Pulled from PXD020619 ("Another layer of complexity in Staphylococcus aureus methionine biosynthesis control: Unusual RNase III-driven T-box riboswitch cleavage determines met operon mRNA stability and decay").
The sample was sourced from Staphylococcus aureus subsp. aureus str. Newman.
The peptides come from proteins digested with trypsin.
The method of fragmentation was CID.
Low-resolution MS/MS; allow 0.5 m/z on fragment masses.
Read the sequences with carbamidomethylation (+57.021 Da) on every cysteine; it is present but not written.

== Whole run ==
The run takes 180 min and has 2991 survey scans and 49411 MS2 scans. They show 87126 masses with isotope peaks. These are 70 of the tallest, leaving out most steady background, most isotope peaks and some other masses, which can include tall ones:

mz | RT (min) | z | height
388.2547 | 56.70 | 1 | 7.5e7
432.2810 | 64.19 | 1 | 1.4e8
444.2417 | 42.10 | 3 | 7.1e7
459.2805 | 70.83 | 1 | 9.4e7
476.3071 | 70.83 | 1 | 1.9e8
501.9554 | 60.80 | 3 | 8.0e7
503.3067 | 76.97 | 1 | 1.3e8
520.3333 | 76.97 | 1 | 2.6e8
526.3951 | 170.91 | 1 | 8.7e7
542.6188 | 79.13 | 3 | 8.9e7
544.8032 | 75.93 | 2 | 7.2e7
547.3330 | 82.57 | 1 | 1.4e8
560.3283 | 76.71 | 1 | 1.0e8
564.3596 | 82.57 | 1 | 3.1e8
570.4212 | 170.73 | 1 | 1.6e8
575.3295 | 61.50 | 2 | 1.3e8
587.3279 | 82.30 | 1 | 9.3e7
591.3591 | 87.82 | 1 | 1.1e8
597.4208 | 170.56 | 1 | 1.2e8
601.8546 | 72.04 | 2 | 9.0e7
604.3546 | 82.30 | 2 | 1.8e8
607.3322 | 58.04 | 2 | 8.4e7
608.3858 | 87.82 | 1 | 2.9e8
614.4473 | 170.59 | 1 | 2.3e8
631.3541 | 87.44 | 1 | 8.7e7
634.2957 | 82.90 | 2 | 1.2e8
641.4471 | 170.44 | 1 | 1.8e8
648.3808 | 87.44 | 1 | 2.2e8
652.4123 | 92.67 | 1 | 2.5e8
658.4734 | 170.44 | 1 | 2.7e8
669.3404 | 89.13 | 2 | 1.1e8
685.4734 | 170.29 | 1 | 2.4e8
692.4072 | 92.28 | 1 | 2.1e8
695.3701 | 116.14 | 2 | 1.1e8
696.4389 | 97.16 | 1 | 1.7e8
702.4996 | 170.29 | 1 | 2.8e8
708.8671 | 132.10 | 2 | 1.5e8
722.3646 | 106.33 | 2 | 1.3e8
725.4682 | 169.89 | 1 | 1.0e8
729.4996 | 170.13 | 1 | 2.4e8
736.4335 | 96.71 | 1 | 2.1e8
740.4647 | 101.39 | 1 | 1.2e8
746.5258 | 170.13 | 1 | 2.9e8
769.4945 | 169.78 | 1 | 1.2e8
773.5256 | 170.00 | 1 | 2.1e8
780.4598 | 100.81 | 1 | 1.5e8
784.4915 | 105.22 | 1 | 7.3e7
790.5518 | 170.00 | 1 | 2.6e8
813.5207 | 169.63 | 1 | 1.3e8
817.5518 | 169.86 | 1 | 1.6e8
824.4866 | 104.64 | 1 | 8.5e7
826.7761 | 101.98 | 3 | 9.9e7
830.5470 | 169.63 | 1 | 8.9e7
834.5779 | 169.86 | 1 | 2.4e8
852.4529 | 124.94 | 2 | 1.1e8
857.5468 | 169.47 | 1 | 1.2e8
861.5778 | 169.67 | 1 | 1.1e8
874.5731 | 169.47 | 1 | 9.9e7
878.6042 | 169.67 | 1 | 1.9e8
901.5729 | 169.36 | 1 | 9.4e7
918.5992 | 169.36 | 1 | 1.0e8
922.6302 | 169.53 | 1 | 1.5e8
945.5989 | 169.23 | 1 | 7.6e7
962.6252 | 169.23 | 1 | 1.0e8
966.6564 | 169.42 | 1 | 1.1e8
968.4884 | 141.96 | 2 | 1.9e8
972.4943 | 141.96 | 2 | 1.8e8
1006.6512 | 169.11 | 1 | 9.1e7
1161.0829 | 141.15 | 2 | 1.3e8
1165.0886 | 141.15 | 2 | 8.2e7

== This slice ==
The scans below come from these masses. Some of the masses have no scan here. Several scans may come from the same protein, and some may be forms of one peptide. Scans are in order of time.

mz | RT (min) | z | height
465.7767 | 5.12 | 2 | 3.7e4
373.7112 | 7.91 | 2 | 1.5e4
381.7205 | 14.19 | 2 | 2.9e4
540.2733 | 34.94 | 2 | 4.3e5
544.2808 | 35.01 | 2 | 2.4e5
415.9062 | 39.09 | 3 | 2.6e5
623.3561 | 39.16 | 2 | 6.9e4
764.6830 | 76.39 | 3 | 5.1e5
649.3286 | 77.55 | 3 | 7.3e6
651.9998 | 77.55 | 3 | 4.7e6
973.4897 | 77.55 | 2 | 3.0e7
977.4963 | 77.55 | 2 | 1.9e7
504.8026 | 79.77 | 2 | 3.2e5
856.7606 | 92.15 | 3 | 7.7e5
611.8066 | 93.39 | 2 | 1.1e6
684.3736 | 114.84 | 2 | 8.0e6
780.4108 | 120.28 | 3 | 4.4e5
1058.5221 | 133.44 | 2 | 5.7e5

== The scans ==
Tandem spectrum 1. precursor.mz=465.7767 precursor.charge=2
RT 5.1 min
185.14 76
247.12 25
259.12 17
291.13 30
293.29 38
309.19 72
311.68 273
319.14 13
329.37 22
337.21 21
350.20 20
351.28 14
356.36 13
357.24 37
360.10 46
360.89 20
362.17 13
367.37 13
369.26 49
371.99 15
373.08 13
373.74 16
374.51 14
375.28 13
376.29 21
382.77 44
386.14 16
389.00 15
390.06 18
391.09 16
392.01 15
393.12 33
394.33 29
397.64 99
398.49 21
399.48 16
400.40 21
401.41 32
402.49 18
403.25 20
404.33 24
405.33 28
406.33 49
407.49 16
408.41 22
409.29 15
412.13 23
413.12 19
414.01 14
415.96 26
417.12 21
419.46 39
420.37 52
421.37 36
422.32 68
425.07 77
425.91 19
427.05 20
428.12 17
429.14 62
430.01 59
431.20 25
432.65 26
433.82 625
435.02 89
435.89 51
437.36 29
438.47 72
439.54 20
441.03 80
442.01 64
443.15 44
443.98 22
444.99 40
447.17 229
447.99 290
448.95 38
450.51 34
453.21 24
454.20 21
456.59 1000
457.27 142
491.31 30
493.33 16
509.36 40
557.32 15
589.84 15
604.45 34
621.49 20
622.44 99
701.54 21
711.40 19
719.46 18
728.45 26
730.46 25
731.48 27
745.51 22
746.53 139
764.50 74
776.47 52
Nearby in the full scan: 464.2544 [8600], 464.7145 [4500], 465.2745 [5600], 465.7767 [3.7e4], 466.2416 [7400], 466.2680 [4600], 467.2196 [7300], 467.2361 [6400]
Matched peaks: 185.14 -> y1, 509.36 -> y4, 622.44 -> y5, 311.68 -> y5 2+, 397.64 -> y7 2+, 309.19 -> b3, 422.32 -> b4, 746.53 -> b7, 491.31 -> y4-H2O, 604.45 -> y5-H2O, 776.47 -> y7-H2O, 404.33 -> b4-H2O, 728.45 -> b7-H2O, 456.59 -> parent-H2O 2+
Best candidate: K(+8)GDLASR(+10)R(+10)
Probability: 99%
Source protein: Large ribosomal subunit protein bL17 (rplQ, A6QJ65)

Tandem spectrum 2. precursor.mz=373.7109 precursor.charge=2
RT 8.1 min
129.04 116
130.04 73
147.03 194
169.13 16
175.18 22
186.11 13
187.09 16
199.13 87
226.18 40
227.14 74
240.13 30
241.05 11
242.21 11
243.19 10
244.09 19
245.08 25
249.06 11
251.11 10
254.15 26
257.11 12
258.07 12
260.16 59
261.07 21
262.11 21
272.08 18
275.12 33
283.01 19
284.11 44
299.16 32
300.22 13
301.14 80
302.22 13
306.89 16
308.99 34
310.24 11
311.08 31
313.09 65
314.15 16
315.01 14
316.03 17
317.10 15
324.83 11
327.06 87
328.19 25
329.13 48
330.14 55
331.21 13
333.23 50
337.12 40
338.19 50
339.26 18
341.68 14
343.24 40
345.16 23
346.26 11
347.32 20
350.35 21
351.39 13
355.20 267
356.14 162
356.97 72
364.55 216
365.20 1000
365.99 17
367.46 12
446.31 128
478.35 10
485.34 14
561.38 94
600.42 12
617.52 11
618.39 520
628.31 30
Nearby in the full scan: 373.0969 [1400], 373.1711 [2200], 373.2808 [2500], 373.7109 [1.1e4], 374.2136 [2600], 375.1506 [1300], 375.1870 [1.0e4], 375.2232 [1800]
Matched peaks: 175.18 -> y1, 262.11 -> y2, 333.23 -> y3, 446.31 -> y4, 561.38 -> y5, 618.39 -> y6, 301.14 -> b3, 284.11 -> b3-NH3, 365.20 -> parent-H2O 2+
Best candidate: KGDLASR
Probability: 99%
Source protein: Large ribosomal subunit protein bL17 (rplQ, A6QJ65)

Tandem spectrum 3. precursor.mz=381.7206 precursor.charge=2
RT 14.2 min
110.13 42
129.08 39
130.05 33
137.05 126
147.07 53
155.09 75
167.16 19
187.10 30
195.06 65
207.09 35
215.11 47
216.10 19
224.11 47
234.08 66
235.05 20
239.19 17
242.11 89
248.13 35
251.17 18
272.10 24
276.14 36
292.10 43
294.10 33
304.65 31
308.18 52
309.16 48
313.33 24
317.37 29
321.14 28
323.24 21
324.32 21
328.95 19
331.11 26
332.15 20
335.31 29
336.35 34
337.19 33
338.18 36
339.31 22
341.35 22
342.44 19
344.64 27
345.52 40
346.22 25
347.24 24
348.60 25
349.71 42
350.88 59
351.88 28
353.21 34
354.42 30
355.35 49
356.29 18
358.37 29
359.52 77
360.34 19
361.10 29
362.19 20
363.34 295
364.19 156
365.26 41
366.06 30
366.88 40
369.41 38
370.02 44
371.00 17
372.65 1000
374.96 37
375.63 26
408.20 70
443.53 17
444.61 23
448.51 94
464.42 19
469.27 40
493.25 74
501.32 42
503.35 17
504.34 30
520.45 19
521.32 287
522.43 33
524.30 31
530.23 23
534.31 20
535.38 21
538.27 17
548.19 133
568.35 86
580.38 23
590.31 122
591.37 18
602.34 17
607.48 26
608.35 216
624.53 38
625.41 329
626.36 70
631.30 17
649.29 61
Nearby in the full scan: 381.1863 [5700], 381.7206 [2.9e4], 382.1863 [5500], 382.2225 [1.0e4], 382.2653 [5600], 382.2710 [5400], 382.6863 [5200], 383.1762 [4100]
Matched peaks: 155.09 -> y1, 242.11 -> y2, 469.27 -> y4, 568.35 -> y5, 625.41 -> y6, 195.06 -> b2, 294.10 -> b3, 408.20 -> b4, 521.32 -> b5, 608.35 -> b6, 137.05 -> y1-H2O, 224.11 -> y2-H2O, 338.18 -> y3-NH3, 276.14 -> b3-H2O, 590.31 -> b6-H2O, 372.65 -> parent-H2O 2+, 522.43 -> b5 iso1, 626.36 -> y6 iso1
Best candidate: HGVNISK(+8)
Probability: 99%
Source protein: Uncharacterized protein (NWMN_1430, A0A0H3KGP0)

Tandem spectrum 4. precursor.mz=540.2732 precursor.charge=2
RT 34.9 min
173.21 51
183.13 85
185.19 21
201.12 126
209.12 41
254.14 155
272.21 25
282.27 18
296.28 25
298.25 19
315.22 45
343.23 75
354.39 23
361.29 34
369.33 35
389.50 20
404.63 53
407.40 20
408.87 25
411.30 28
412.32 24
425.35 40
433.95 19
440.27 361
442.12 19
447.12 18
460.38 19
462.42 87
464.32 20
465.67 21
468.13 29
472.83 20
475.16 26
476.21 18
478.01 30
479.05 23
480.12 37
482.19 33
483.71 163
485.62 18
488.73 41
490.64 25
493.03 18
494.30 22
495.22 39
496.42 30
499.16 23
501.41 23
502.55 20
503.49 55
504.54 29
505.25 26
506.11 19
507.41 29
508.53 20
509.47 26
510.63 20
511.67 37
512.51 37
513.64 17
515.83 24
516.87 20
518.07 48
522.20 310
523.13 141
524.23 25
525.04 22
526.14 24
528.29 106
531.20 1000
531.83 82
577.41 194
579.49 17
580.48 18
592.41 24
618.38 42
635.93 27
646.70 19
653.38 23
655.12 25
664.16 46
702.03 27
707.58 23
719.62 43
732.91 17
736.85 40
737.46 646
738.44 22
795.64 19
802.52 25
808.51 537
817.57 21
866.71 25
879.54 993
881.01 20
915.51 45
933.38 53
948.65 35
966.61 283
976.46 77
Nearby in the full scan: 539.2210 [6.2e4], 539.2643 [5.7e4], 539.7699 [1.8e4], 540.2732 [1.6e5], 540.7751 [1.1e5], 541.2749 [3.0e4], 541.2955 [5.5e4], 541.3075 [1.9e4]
Matched peaks: 361.29 -> y3, 462.42 -> y4, 577.41 -> y5, 737.46 -> y6, 808.51 -> y7, 879.54 -> y8, 440.27 -> y8 2+, 966.61 -> y9, 483.71 -> y9 2+, 201.12 -> b2, 272.21 -> b3, 618.38 -> b6, 183.13 -> b2-H2O, 254.14 -> b3-H2O, 802.52 -> b8-H2O, 915.51 -> b9-H2O, 173.21 -> a2, 531.20 -> parent-H2O 2+, 738.44 -> y6 iso1
Best candidate: LSAACDTTLK
Probability: 99%
Source protein: Exodeoxyribonuclease 7 small subunit (xseB, P67460)

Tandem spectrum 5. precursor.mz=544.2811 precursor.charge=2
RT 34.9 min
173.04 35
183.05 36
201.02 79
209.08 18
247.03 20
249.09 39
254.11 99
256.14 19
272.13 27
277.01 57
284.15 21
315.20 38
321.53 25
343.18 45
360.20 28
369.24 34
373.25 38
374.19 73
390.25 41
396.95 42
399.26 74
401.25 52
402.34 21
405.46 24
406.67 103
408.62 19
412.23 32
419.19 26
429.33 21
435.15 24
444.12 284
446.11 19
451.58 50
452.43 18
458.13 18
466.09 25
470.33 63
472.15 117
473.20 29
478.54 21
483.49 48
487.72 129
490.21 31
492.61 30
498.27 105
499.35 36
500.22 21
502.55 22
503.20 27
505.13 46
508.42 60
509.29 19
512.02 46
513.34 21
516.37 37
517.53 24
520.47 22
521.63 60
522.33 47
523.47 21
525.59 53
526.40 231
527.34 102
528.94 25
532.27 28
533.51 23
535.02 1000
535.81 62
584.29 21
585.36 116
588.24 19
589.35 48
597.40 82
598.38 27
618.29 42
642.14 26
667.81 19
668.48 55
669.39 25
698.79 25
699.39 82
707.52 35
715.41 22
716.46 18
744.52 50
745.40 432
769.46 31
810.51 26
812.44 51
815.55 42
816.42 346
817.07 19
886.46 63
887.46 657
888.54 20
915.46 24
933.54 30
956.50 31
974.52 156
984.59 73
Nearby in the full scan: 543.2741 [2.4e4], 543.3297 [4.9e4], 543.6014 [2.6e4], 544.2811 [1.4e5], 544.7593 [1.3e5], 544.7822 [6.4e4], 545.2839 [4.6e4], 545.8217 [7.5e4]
Relative to scan 4, this peptide measures about 8.02 Da heavier. The peaks in common include scan 4's b3 and b6. Moved by the same mass: scan 4's y3 to 369.24, y4 to 470.33, y5 to 585.36, y6 to 745.40, y7 to 816.42.
Matched peaks: 369.24 -> y3, 470.33 -> y4, 585.36 -> y5, 745.40 -> y6, 816.42 -> y7, 887.46 -> y8, 444.12 -> y8 2+, 974.52 -> y9, 487.72 -> y9 2+, 272.13 -> b3, 343.18 -> b4, 503.20 -> b5, 618.29 -> b6, 933.54 -> b9, 956.50 -> y9-H2O, 183.05 -> b2-H2O, 254.11 -> b3-H2O, 915.46 -> b9-H2O, 315.20 -> a4, 535.02 -> parent-H2O 2+, 888.54 -> y8 iso1
Best candidate: LSAACDTTLK(+8)
Probability: 99%
Source protein: Exodeoxyribonuclease 7 small subunit (xseB, P67460)

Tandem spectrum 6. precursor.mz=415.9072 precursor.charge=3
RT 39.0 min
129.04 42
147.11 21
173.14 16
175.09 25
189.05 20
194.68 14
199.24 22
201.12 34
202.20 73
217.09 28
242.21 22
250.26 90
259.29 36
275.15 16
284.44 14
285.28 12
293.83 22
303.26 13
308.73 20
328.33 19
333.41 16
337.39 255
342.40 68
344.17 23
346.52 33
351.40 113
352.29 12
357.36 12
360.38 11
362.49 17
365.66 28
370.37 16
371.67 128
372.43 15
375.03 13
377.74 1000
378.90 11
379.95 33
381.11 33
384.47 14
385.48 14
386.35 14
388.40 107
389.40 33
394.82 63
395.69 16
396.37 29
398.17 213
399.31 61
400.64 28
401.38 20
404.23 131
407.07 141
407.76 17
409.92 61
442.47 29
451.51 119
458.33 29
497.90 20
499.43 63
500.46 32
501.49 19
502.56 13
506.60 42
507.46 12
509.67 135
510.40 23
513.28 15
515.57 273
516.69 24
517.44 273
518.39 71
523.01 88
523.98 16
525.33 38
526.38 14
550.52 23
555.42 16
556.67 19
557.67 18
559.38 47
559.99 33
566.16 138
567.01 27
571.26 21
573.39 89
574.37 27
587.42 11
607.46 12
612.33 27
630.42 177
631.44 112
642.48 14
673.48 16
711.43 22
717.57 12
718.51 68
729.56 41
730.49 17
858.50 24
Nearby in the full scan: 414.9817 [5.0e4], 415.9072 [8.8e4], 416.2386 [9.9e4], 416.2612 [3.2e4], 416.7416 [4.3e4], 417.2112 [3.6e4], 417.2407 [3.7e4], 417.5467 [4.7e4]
Matched peaks: 147.11 -> y1, 388.40 -> y3, 517.44 -> y4, 337.39 -> y6 2+, 394.82 -> y7 2+, 451.51 -> y8 2+, 515.57 -> y9 2+, 566.16 -> y10 2+, 377.74 -> y10 3+, 217.09 -> b2, 458.33 -> b4, 573.39 -> b5, 630.42 -> b6, 729.56 -> b7, 858.50 -> b8, 550.52 -> b10 2+, 499.43 -> y4-H2O, 389.40 -> y3 iso1, 518.39 -> y4 iso1, 574.37 -> b5 iso1, 730.49 -> b7 iso1
Best candidate: DTKIDGVEIKK
Probability: 99%
Source protein: Uncharacterized protein SAV1226 (SAV1226, Q99UP2)

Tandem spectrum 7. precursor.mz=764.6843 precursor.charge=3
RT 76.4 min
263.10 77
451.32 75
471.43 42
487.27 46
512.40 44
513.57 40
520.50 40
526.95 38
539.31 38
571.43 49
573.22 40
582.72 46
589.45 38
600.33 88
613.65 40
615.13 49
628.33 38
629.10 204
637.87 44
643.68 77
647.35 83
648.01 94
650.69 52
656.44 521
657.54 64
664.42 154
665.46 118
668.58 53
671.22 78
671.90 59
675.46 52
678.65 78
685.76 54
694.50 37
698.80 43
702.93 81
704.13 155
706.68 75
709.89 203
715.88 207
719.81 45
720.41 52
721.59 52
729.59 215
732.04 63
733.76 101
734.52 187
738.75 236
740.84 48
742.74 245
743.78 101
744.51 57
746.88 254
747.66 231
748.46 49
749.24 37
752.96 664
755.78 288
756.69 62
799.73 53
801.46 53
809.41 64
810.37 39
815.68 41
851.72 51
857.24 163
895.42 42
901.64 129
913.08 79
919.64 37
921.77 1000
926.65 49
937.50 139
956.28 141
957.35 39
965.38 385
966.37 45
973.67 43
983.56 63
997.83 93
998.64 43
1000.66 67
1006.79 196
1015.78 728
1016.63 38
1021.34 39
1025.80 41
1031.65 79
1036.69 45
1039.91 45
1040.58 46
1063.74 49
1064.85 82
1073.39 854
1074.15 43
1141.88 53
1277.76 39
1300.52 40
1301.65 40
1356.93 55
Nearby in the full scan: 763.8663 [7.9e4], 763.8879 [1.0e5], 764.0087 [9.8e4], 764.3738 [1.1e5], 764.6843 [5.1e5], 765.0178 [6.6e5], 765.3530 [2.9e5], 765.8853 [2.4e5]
Matched peaks: 263.10 -> y2, 809.41 -> y7, 937.50 -> y8, 740.84 -> y13 2+, 629.10 -> b11 2+, 742.74 -> b13 2+, 857.24 -> b15 2+, 921.77 -> b16 2+, 965.38 -> b17 2+, 1015.78 -> b18 2+, 1073.39 -> b19 2+, 715.88 -> b19 3+, 733.76 -> b13-H2O 2+ or b13-NH3 2+, 810.37 -> y7 iso1
Best candidate: VNDLIKEEAEDVKNDESTDE
Probability: 99%
Source protein: Exodeoxyribonuclease 7 small subunit (xseB, P67460)

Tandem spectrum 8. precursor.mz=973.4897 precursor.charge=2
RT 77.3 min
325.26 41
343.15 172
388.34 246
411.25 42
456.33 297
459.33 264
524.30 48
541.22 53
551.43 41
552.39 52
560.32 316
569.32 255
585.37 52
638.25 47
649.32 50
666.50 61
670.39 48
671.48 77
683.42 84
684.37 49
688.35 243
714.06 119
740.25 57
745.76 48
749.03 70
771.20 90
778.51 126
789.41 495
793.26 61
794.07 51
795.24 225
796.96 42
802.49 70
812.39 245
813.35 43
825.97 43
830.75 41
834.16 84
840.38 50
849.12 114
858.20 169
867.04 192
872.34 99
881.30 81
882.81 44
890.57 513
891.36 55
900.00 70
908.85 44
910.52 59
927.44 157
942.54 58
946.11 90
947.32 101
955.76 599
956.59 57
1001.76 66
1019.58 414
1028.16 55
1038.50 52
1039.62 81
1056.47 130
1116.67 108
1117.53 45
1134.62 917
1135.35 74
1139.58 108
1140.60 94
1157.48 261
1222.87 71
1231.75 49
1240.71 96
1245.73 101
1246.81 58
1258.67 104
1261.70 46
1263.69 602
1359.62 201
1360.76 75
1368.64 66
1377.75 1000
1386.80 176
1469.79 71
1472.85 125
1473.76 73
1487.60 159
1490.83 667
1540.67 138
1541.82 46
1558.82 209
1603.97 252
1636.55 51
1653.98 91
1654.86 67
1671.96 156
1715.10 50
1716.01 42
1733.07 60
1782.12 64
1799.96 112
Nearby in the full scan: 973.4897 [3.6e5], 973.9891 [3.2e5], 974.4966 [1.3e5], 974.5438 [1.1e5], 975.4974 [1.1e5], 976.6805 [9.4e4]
Matched peaks: 388.34 -> y3, 459.33 -> y4, 560.32 -> y5, 688.35 -> y6, 789.41 -> y7, 890.57 -> y8, 1019.58 -> y9, 1134.62 -> y10, 1263.69 -> y11, 1377.75 -> y12, 1490.83 -> y13, 1603.97 -> y14, 802.49 -> y14 2+, 1733.07 -> y15, 867.04 -> y15 2+, 343.15 -> b3, 456.33 -> b4, 569.32 -> b5, 683.42 -> b6, 812.39 -> b7, 927.44 -> b8, 1056.47 -> b9, 1157.48 -> b10, 1258.67 -> b11, 1386.80 -> b12, 1487.60 -> b13, 1558.82 -> b14, 1671.96 -> b15, 1799.96 -> b16, 670.39 -> y6-H2O, 671.48 -> y6-NH3, 1116.67 -> y10-H2O, 1245.73 -> y11-H2O, 1359.62 -> y12-H2O, 1472.85 -> y13-H2O, 858.20 -> y15-H2O 2+, 325.26 -> b3-H2O, 551.43 -> b5-H2O, 552.39 -> b5-NH3, 666.50 -> b6-NH3, 795.24 -> b7-NH3, 910.52 -> b8-NH3, 1038.50 -> b9-H2O, 1039.62 -> b9-NH3, 1139.58 -> b10-H2O, 1240.71 -> b11-H2O, 1368.64 -> b12-H2O, 1469.79 -> b13-H2O, 1540.67 -> b14-H2O, 1653.98 -> b15-H2O, 684.37 -> b6 iso1, 813.35 -> b7 iso1, 1246.81 -> y11-H2O iso1
Best candidate: NVEILNEDETTQTALQK
Probability: 99%
Source protein: Large ribosomal subunit protein bL17 (rplQ, A6QJ65)

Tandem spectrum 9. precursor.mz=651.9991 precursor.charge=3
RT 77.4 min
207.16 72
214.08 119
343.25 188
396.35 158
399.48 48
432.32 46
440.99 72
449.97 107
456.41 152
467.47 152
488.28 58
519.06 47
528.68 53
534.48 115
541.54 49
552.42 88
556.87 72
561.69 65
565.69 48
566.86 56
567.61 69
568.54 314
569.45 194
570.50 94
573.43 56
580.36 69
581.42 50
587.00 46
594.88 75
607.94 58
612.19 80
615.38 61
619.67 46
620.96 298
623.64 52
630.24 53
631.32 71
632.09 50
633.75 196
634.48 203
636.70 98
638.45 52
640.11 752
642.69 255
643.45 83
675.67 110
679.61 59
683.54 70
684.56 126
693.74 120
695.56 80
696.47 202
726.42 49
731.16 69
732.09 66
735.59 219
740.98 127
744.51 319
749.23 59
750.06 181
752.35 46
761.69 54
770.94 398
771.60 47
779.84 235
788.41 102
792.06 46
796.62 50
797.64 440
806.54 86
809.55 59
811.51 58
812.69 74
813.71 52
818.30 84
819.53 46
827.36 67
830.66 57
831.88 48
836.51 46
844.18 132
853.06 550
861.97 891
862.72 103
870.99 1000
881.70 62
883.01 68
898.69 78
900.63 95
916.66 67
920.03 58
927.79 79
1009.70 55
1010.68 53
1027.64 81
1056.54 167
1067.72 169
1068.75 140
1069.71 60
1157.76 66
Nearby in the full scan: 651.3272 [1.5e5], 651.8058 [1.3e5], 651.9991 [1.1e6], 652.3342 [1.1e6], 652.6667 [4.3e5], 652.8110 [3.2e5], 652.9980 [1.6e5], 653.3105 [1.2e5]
Against scan 8, this peptide measures about 8.01 Da heavier. Shared peaks include that scan's b3, b4, b6, b9 and b10. Moved by the same mass: scan 8's y3 to 396.35, y4 to 467.47, y5 to 568.54, y6 to 696.47, y7 to 797.64.
Matched peaks: 396.35 -> y3, 467.47 -> y4, 568.54 -> y5, 696.47 -> y6, 797.64 -> y7, 898.69 -> y8, 449.97 -> y8 2+, 1027.64 -> y9, 636.70 -> y11 2+, 750.06 -> y13 2+, 806.54 -> y14 2+, 870.99 -> y15 2+, 214.08 -> b2, 343.25 -> b3, 456.41 -> b4, 683.54 -> b6, 1056.54 -> b9, 1157.76 -> b10, 744.51 -> b13 2+, 779.84 -> b14 2+, 900.63 -> b16 2+, 552.42 -> b5-NH3, 620.96 -> b11-H2O 2+, 735.59 -> b13-H2O 2+, 770.94 -> b14-H2O 2+, 693.74 -> y12 2+ or b12 2+
Best candidate: NVEILNEDETTQTALQK(+8)
Probability: 99%
Source protein: Large ribosomal subunit protein bL17 (rplQ, A6QJ65)

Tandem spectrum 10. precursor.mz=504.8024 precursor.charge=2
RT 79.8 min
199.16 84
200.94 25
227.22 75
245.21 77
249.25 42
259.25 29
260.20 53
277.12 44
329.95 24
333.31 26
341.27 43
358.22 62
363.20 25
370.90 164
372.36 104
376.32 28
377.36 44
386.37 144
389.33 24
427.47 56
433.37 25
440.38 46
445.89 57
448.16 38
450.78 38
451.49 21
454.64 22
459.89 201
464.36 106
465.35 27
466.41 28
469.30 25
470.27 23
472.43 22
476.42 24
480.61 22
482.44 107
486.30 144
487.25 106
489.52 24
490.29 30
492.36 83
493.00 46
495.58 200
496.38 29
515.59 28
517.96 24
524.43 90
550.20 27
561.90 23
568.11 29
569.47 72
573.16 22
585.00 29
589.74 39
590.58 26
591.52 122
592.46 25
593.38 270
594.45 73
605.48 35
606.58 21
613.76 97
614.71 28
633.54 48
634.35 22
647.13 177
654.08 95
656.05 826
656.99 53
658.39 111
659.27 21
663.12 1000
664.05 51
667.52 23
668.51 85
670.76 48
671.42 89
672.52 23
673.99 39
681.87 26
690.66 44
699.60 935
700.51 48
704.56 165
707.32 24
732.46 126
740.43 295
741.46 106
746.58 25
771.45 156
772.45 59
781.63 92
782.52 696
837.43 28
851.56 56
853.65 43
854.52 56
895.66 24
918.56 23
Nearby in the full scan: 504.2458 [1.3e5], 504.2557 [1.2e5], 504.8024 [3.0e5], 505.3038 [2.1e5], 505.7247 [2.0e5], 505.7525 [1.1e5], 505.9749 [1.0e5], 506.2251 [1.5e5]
Matched peaks: 668.51 -> y5, 782.52 -> y6, 227.22 -> b2, 341.27 -> b3, 854.52 -> b7, 837.43 -> b7-NH3, 199.16 -> a2
Best candidate: LINVEWVK(+8)
Probability: 60%
Source protein: GTP pyrophosphokinase (relA, P0A0F0), if the peptide is right

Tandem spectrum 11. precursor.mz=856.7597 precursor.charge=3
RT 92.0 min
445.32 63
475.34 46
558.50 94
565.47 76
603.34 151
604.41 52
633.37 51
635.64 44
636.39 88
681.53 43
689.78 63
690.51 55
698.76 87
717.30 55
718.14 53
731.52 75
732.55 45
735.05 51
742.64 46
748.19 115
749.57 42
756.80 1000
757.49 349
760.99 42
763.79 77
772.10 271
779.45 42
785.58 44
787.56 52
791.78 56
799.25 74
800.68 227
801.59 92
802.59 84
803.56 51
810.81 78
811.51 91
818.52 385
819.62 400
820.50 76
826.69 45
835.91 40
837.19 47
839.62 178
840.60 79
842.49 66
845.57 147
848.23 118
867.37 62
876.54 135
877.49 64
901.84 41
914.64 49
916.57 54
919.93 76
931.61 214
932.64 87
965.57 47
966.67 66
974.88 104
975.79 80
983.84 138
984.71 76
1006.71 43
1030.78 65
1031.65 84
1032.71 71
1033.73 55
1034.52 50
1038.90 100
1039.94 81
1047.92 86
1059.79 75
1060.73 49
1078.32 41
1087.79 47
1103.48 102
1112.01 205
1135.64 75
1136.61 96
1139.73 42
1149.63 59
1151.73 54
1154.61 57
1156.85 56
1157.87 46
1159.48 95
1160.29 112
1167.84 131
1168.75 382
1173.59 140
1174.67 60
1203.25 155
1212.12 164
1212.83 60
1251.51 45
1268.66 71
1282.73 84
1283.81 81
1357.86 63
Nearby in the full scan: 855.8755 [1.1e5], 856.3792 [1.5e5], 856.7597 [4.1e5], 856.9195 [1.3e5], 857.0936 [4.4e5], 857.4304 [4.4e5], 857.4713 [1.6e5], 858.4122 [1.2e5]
Matched peaks: 475.34 -> y4, 603.34 -> y5, 731.52 -> y6, 818.52 -> y7, 931.61 -> y8, 1173.59 -> y10, 1135.64 -> b10, 1282.73 -> b11, 698.76 -> b12 2+, 819.62 -> b14 2+, 983.84 -> b17 2+, 1047.92 -> b18 2+, 1112.01 -> b19 2+, 604.41 -> y5 iso1, 732.55 -> y6 iso1, 932.64 -> y8 iso1, 1174.67 -> y10 iso1, 1283.81 -> b11 iso1
Best candidate: GVDNNKDQTYFLNQLSQQQLSK
Probability: 99%
Source protein: tRNA-specific 2-thiouridylase MnmA (mnmA, A6QHG3)

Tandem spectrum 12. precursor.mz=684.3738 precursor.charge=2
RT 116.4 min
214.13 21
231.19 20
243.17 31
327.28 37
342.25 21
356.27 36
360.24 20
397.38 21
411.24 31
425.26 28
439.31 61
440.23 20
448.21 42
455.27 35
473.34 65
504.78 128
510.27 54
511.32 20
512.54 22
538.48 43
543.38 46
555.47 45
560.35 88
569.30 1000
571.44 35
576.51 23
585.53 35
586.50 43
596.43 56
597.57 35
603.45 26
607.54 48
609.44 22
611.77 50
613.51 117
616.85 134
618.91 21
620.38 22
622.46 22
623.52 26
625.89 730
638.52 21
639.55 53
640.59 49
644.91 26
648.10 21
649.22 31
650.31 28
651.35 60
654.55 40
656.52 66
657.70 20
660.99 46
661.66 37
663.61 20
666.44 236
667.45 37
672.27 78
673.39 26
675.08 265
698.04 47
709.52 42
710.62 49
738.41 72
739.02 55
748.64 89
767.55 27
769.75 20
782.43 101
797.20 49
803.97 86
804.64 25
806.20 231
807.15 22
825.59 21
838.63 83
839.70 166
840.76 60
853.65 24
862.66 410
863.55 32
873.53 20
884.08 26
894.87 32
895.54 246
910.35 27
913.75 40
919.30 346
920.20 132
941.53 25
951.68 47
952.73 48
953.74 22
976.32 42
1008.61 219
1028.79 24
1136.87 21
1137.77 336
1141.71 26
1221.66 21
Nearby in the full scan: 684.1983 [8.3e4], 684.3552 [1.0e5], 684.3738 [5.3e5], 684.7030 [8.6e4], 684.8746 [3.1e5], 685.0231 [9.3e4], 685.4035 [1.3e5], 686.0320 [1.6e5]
Matched peaks: 231.19 -> y2, 360.24 -> y3, 473.34 -> y4, 586.50 -> y5, 596.43 -> b6, 782.43 -> b8, 895.54 -> b9, 1008.61 -> b10, 504.78 -> b10 2+, 1137.77 -> b11, 569.30 -> b11 2+, 625.89 -> b12 2+, 666.44 -> b7-NH3, 560.35 -> b11-H2O 2+, 616.85 -> b12-H2O 2+, 439.31 -> a5
Best candidate: R(+10)GDGAESVIIELV
Probability: 99%
Source protein: Large ribosomal subunit protein bL17 (rplQ, A6QJ65)

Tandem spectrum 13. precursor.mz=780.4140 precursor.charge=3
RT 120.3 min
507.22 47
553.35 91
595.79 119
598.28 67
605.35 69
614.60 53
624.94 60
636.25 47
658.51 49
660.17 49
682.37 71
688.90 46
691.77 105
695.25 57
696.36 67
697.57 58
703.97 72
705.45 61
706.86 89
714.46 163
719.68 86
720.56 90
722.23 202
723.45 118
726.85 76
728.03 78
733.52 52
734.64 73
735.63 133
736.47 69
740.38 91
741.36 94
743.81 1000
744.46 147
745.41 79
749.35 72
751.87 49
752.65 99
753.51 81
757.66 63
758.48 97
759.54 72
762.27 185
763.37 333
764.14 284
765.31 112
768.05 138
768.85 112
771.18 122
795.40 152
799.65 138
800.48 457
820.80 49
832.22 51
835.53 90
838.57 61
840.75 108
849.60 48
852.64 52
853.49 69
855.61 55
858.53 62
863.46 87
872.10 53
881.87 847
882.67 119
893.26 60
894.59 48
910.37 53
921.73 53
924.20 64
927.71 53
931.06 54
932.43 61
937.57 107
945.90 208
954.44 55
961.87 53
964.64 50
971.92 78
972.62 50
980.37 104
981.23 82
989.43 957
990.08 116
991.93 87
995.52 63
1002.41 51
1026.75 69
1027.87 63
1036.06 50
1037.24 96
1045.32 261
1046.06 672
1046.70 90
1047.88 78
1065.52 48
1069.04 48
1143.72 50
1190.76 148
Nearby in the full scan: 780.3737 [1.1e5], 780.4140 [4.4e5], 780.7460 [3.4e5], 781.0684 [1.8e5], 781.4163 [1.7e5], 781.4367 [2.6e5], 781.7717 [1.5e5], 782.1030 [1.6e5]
Matched peaks: 1190.76 -> y11, 595.79 -> y11 2+, 743.81 -> y14 2+, 800.48 -> y15 2+, 881.87 -> y16 2+, 945.90 -> y17 2+, 989.43 -> y18 2+, 1046.06 -> y19 2+, 740.38 -> b6, 853.49 -> b7, 835.53 -> b7-H2O
Best candidate: TFLSQYLPAQPGDMITLDGK(+8)K(+8)
Probability: 99%
Source protein: tRNA-specific 2-thiouridylase MnmA (mnmA, A6QHG3)

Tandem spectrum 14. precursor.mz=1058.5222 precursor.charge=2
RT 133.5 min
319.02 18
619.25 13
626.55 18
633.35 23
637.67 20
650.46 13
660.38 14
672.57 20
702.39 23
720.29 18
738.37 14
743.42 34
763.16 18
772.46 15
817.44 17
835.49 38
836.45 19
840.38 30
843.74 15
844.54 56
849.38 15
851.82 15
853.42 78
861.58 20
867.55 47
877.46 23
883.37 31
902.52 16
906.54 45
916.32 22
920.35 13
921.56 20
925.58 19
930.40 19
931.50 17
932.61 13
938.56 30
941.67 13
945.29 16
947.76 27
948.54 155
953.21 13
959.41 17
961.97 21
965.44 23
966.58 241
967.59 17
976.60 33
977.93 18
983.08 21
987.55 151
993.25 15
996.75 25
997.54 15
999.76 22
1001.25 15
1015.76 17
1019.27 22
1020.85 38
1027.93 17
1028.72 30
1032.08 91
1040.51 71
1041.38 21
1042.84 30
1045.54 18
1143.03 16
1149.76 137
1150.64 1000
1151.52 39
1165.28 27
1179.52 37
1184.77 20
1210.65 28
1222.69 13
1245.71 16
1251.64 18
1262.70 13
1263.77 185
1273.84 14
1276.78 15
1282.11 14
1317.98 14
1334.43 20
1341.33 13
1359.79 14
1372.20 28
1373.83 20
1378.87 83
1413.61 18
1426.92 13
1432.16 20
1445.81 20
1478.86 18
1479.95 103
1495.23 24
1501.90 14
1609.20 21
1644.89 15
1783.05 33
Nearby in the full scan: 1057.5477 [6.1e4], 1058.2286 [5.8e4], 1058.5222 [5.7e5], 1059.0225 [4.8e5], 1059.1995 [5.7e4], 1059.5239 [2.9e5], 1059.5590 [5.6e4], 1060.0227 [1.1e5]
Matched peaks: 672.57 -> y6, 743.42 -> y7, 906.54 -> y8, 1150.64 -> y10, 1263.77 -> y11, 1378.87 -> y12, 1479.95 -> y13, 1783.05 -> y16, 853.42 -> b8, 966.58 -> b9, 1210.65 -> b11, 835.49 -> b8-H2O, 948.54 -> b9-H2O, 938.56 -> a9, 836.45 -> b8-H2O iso1, 967.59 -> b9 iso1, 1151.52 -> y10 iso1
Best candidate: AYVSSETDIPFYAEAFGIK(+8)
Probability: 99%
Source protein: Uncharacterized protein (NWMN_0191, A0A0H3K6H8)

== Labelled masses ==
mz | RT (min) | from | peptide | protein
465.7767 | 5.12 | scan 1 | K(+8)GDLASR(+10)R(+10) | rplQ
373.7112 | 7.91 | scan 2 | KGDLASR | rplQ
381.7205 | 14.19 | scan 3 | HGVNISK(+8) | Uncharacterized protein (A0A0H3KGP0)
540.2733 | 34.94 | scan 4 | LSAACDTTLK | xseB
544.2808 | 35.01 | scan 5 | LSAACDTTLK(+8) | xseB
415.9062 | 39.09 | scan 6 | DTKIDGVEIKK | SAV1226
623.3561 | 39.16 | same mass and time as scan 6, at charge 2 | DTKIDGVEIKK | SAV1226
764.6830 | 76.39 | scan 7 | VNDLIKEEAEDVKNDESTDE | xseB
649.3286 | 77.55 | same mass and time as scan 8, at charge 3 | NVEILNEDETTQTALQK | rplQ
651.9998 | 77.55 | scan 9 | NVEILNEDETTQTALQK(+8) | rplQ
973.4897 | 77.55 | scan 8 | NVEILNEDETTQTALQK | rplQ
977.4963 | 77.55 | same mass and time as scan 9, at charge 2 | NVEILNEDETTQTALQK(+8) | rplQ
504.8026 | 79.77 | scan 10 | LINVEWVK(+8) (uncertain) | relA, if the peptide is right
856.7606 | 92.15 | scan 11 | GVDNNKDQTYFLNQLSQQQLSK | mnmA
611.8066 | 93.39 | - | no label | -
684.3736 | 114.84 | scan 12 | R(+10)GDGAESVIIELV | rplQ
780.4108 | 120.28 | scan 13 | TFLSQYLPAQPGDMITLDGK(+8)K(+8) | mnmA
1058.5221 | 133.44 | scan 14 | AYVSSETDIPFYAEAFGIK(+8) | Uncharacterized protein (A0A0H3K6H8)

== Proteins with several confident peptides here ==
- Scans 1, 2, 8, 9 and 12: 4 peptides of Large ribosomal subunit protein bL17 (rplQ, A6QJ65). These scans cover residues 53-60, 68-84 and 110-122 of its 122 residues.
- Scans 4, 5 and 7: 2 peptides of Exodeoxyribonuclease 7 small subunit (xseB, P67460). These scans cover residues 42-51 and 57-76 of its 76 residues.
- Scans 11 and 13: 2 peptides of tRNA-specific 2-thiouridylase MnmA (mnmA, A6QHG3). These scans cover residues 144-165 and 208-228 of its 372 residues.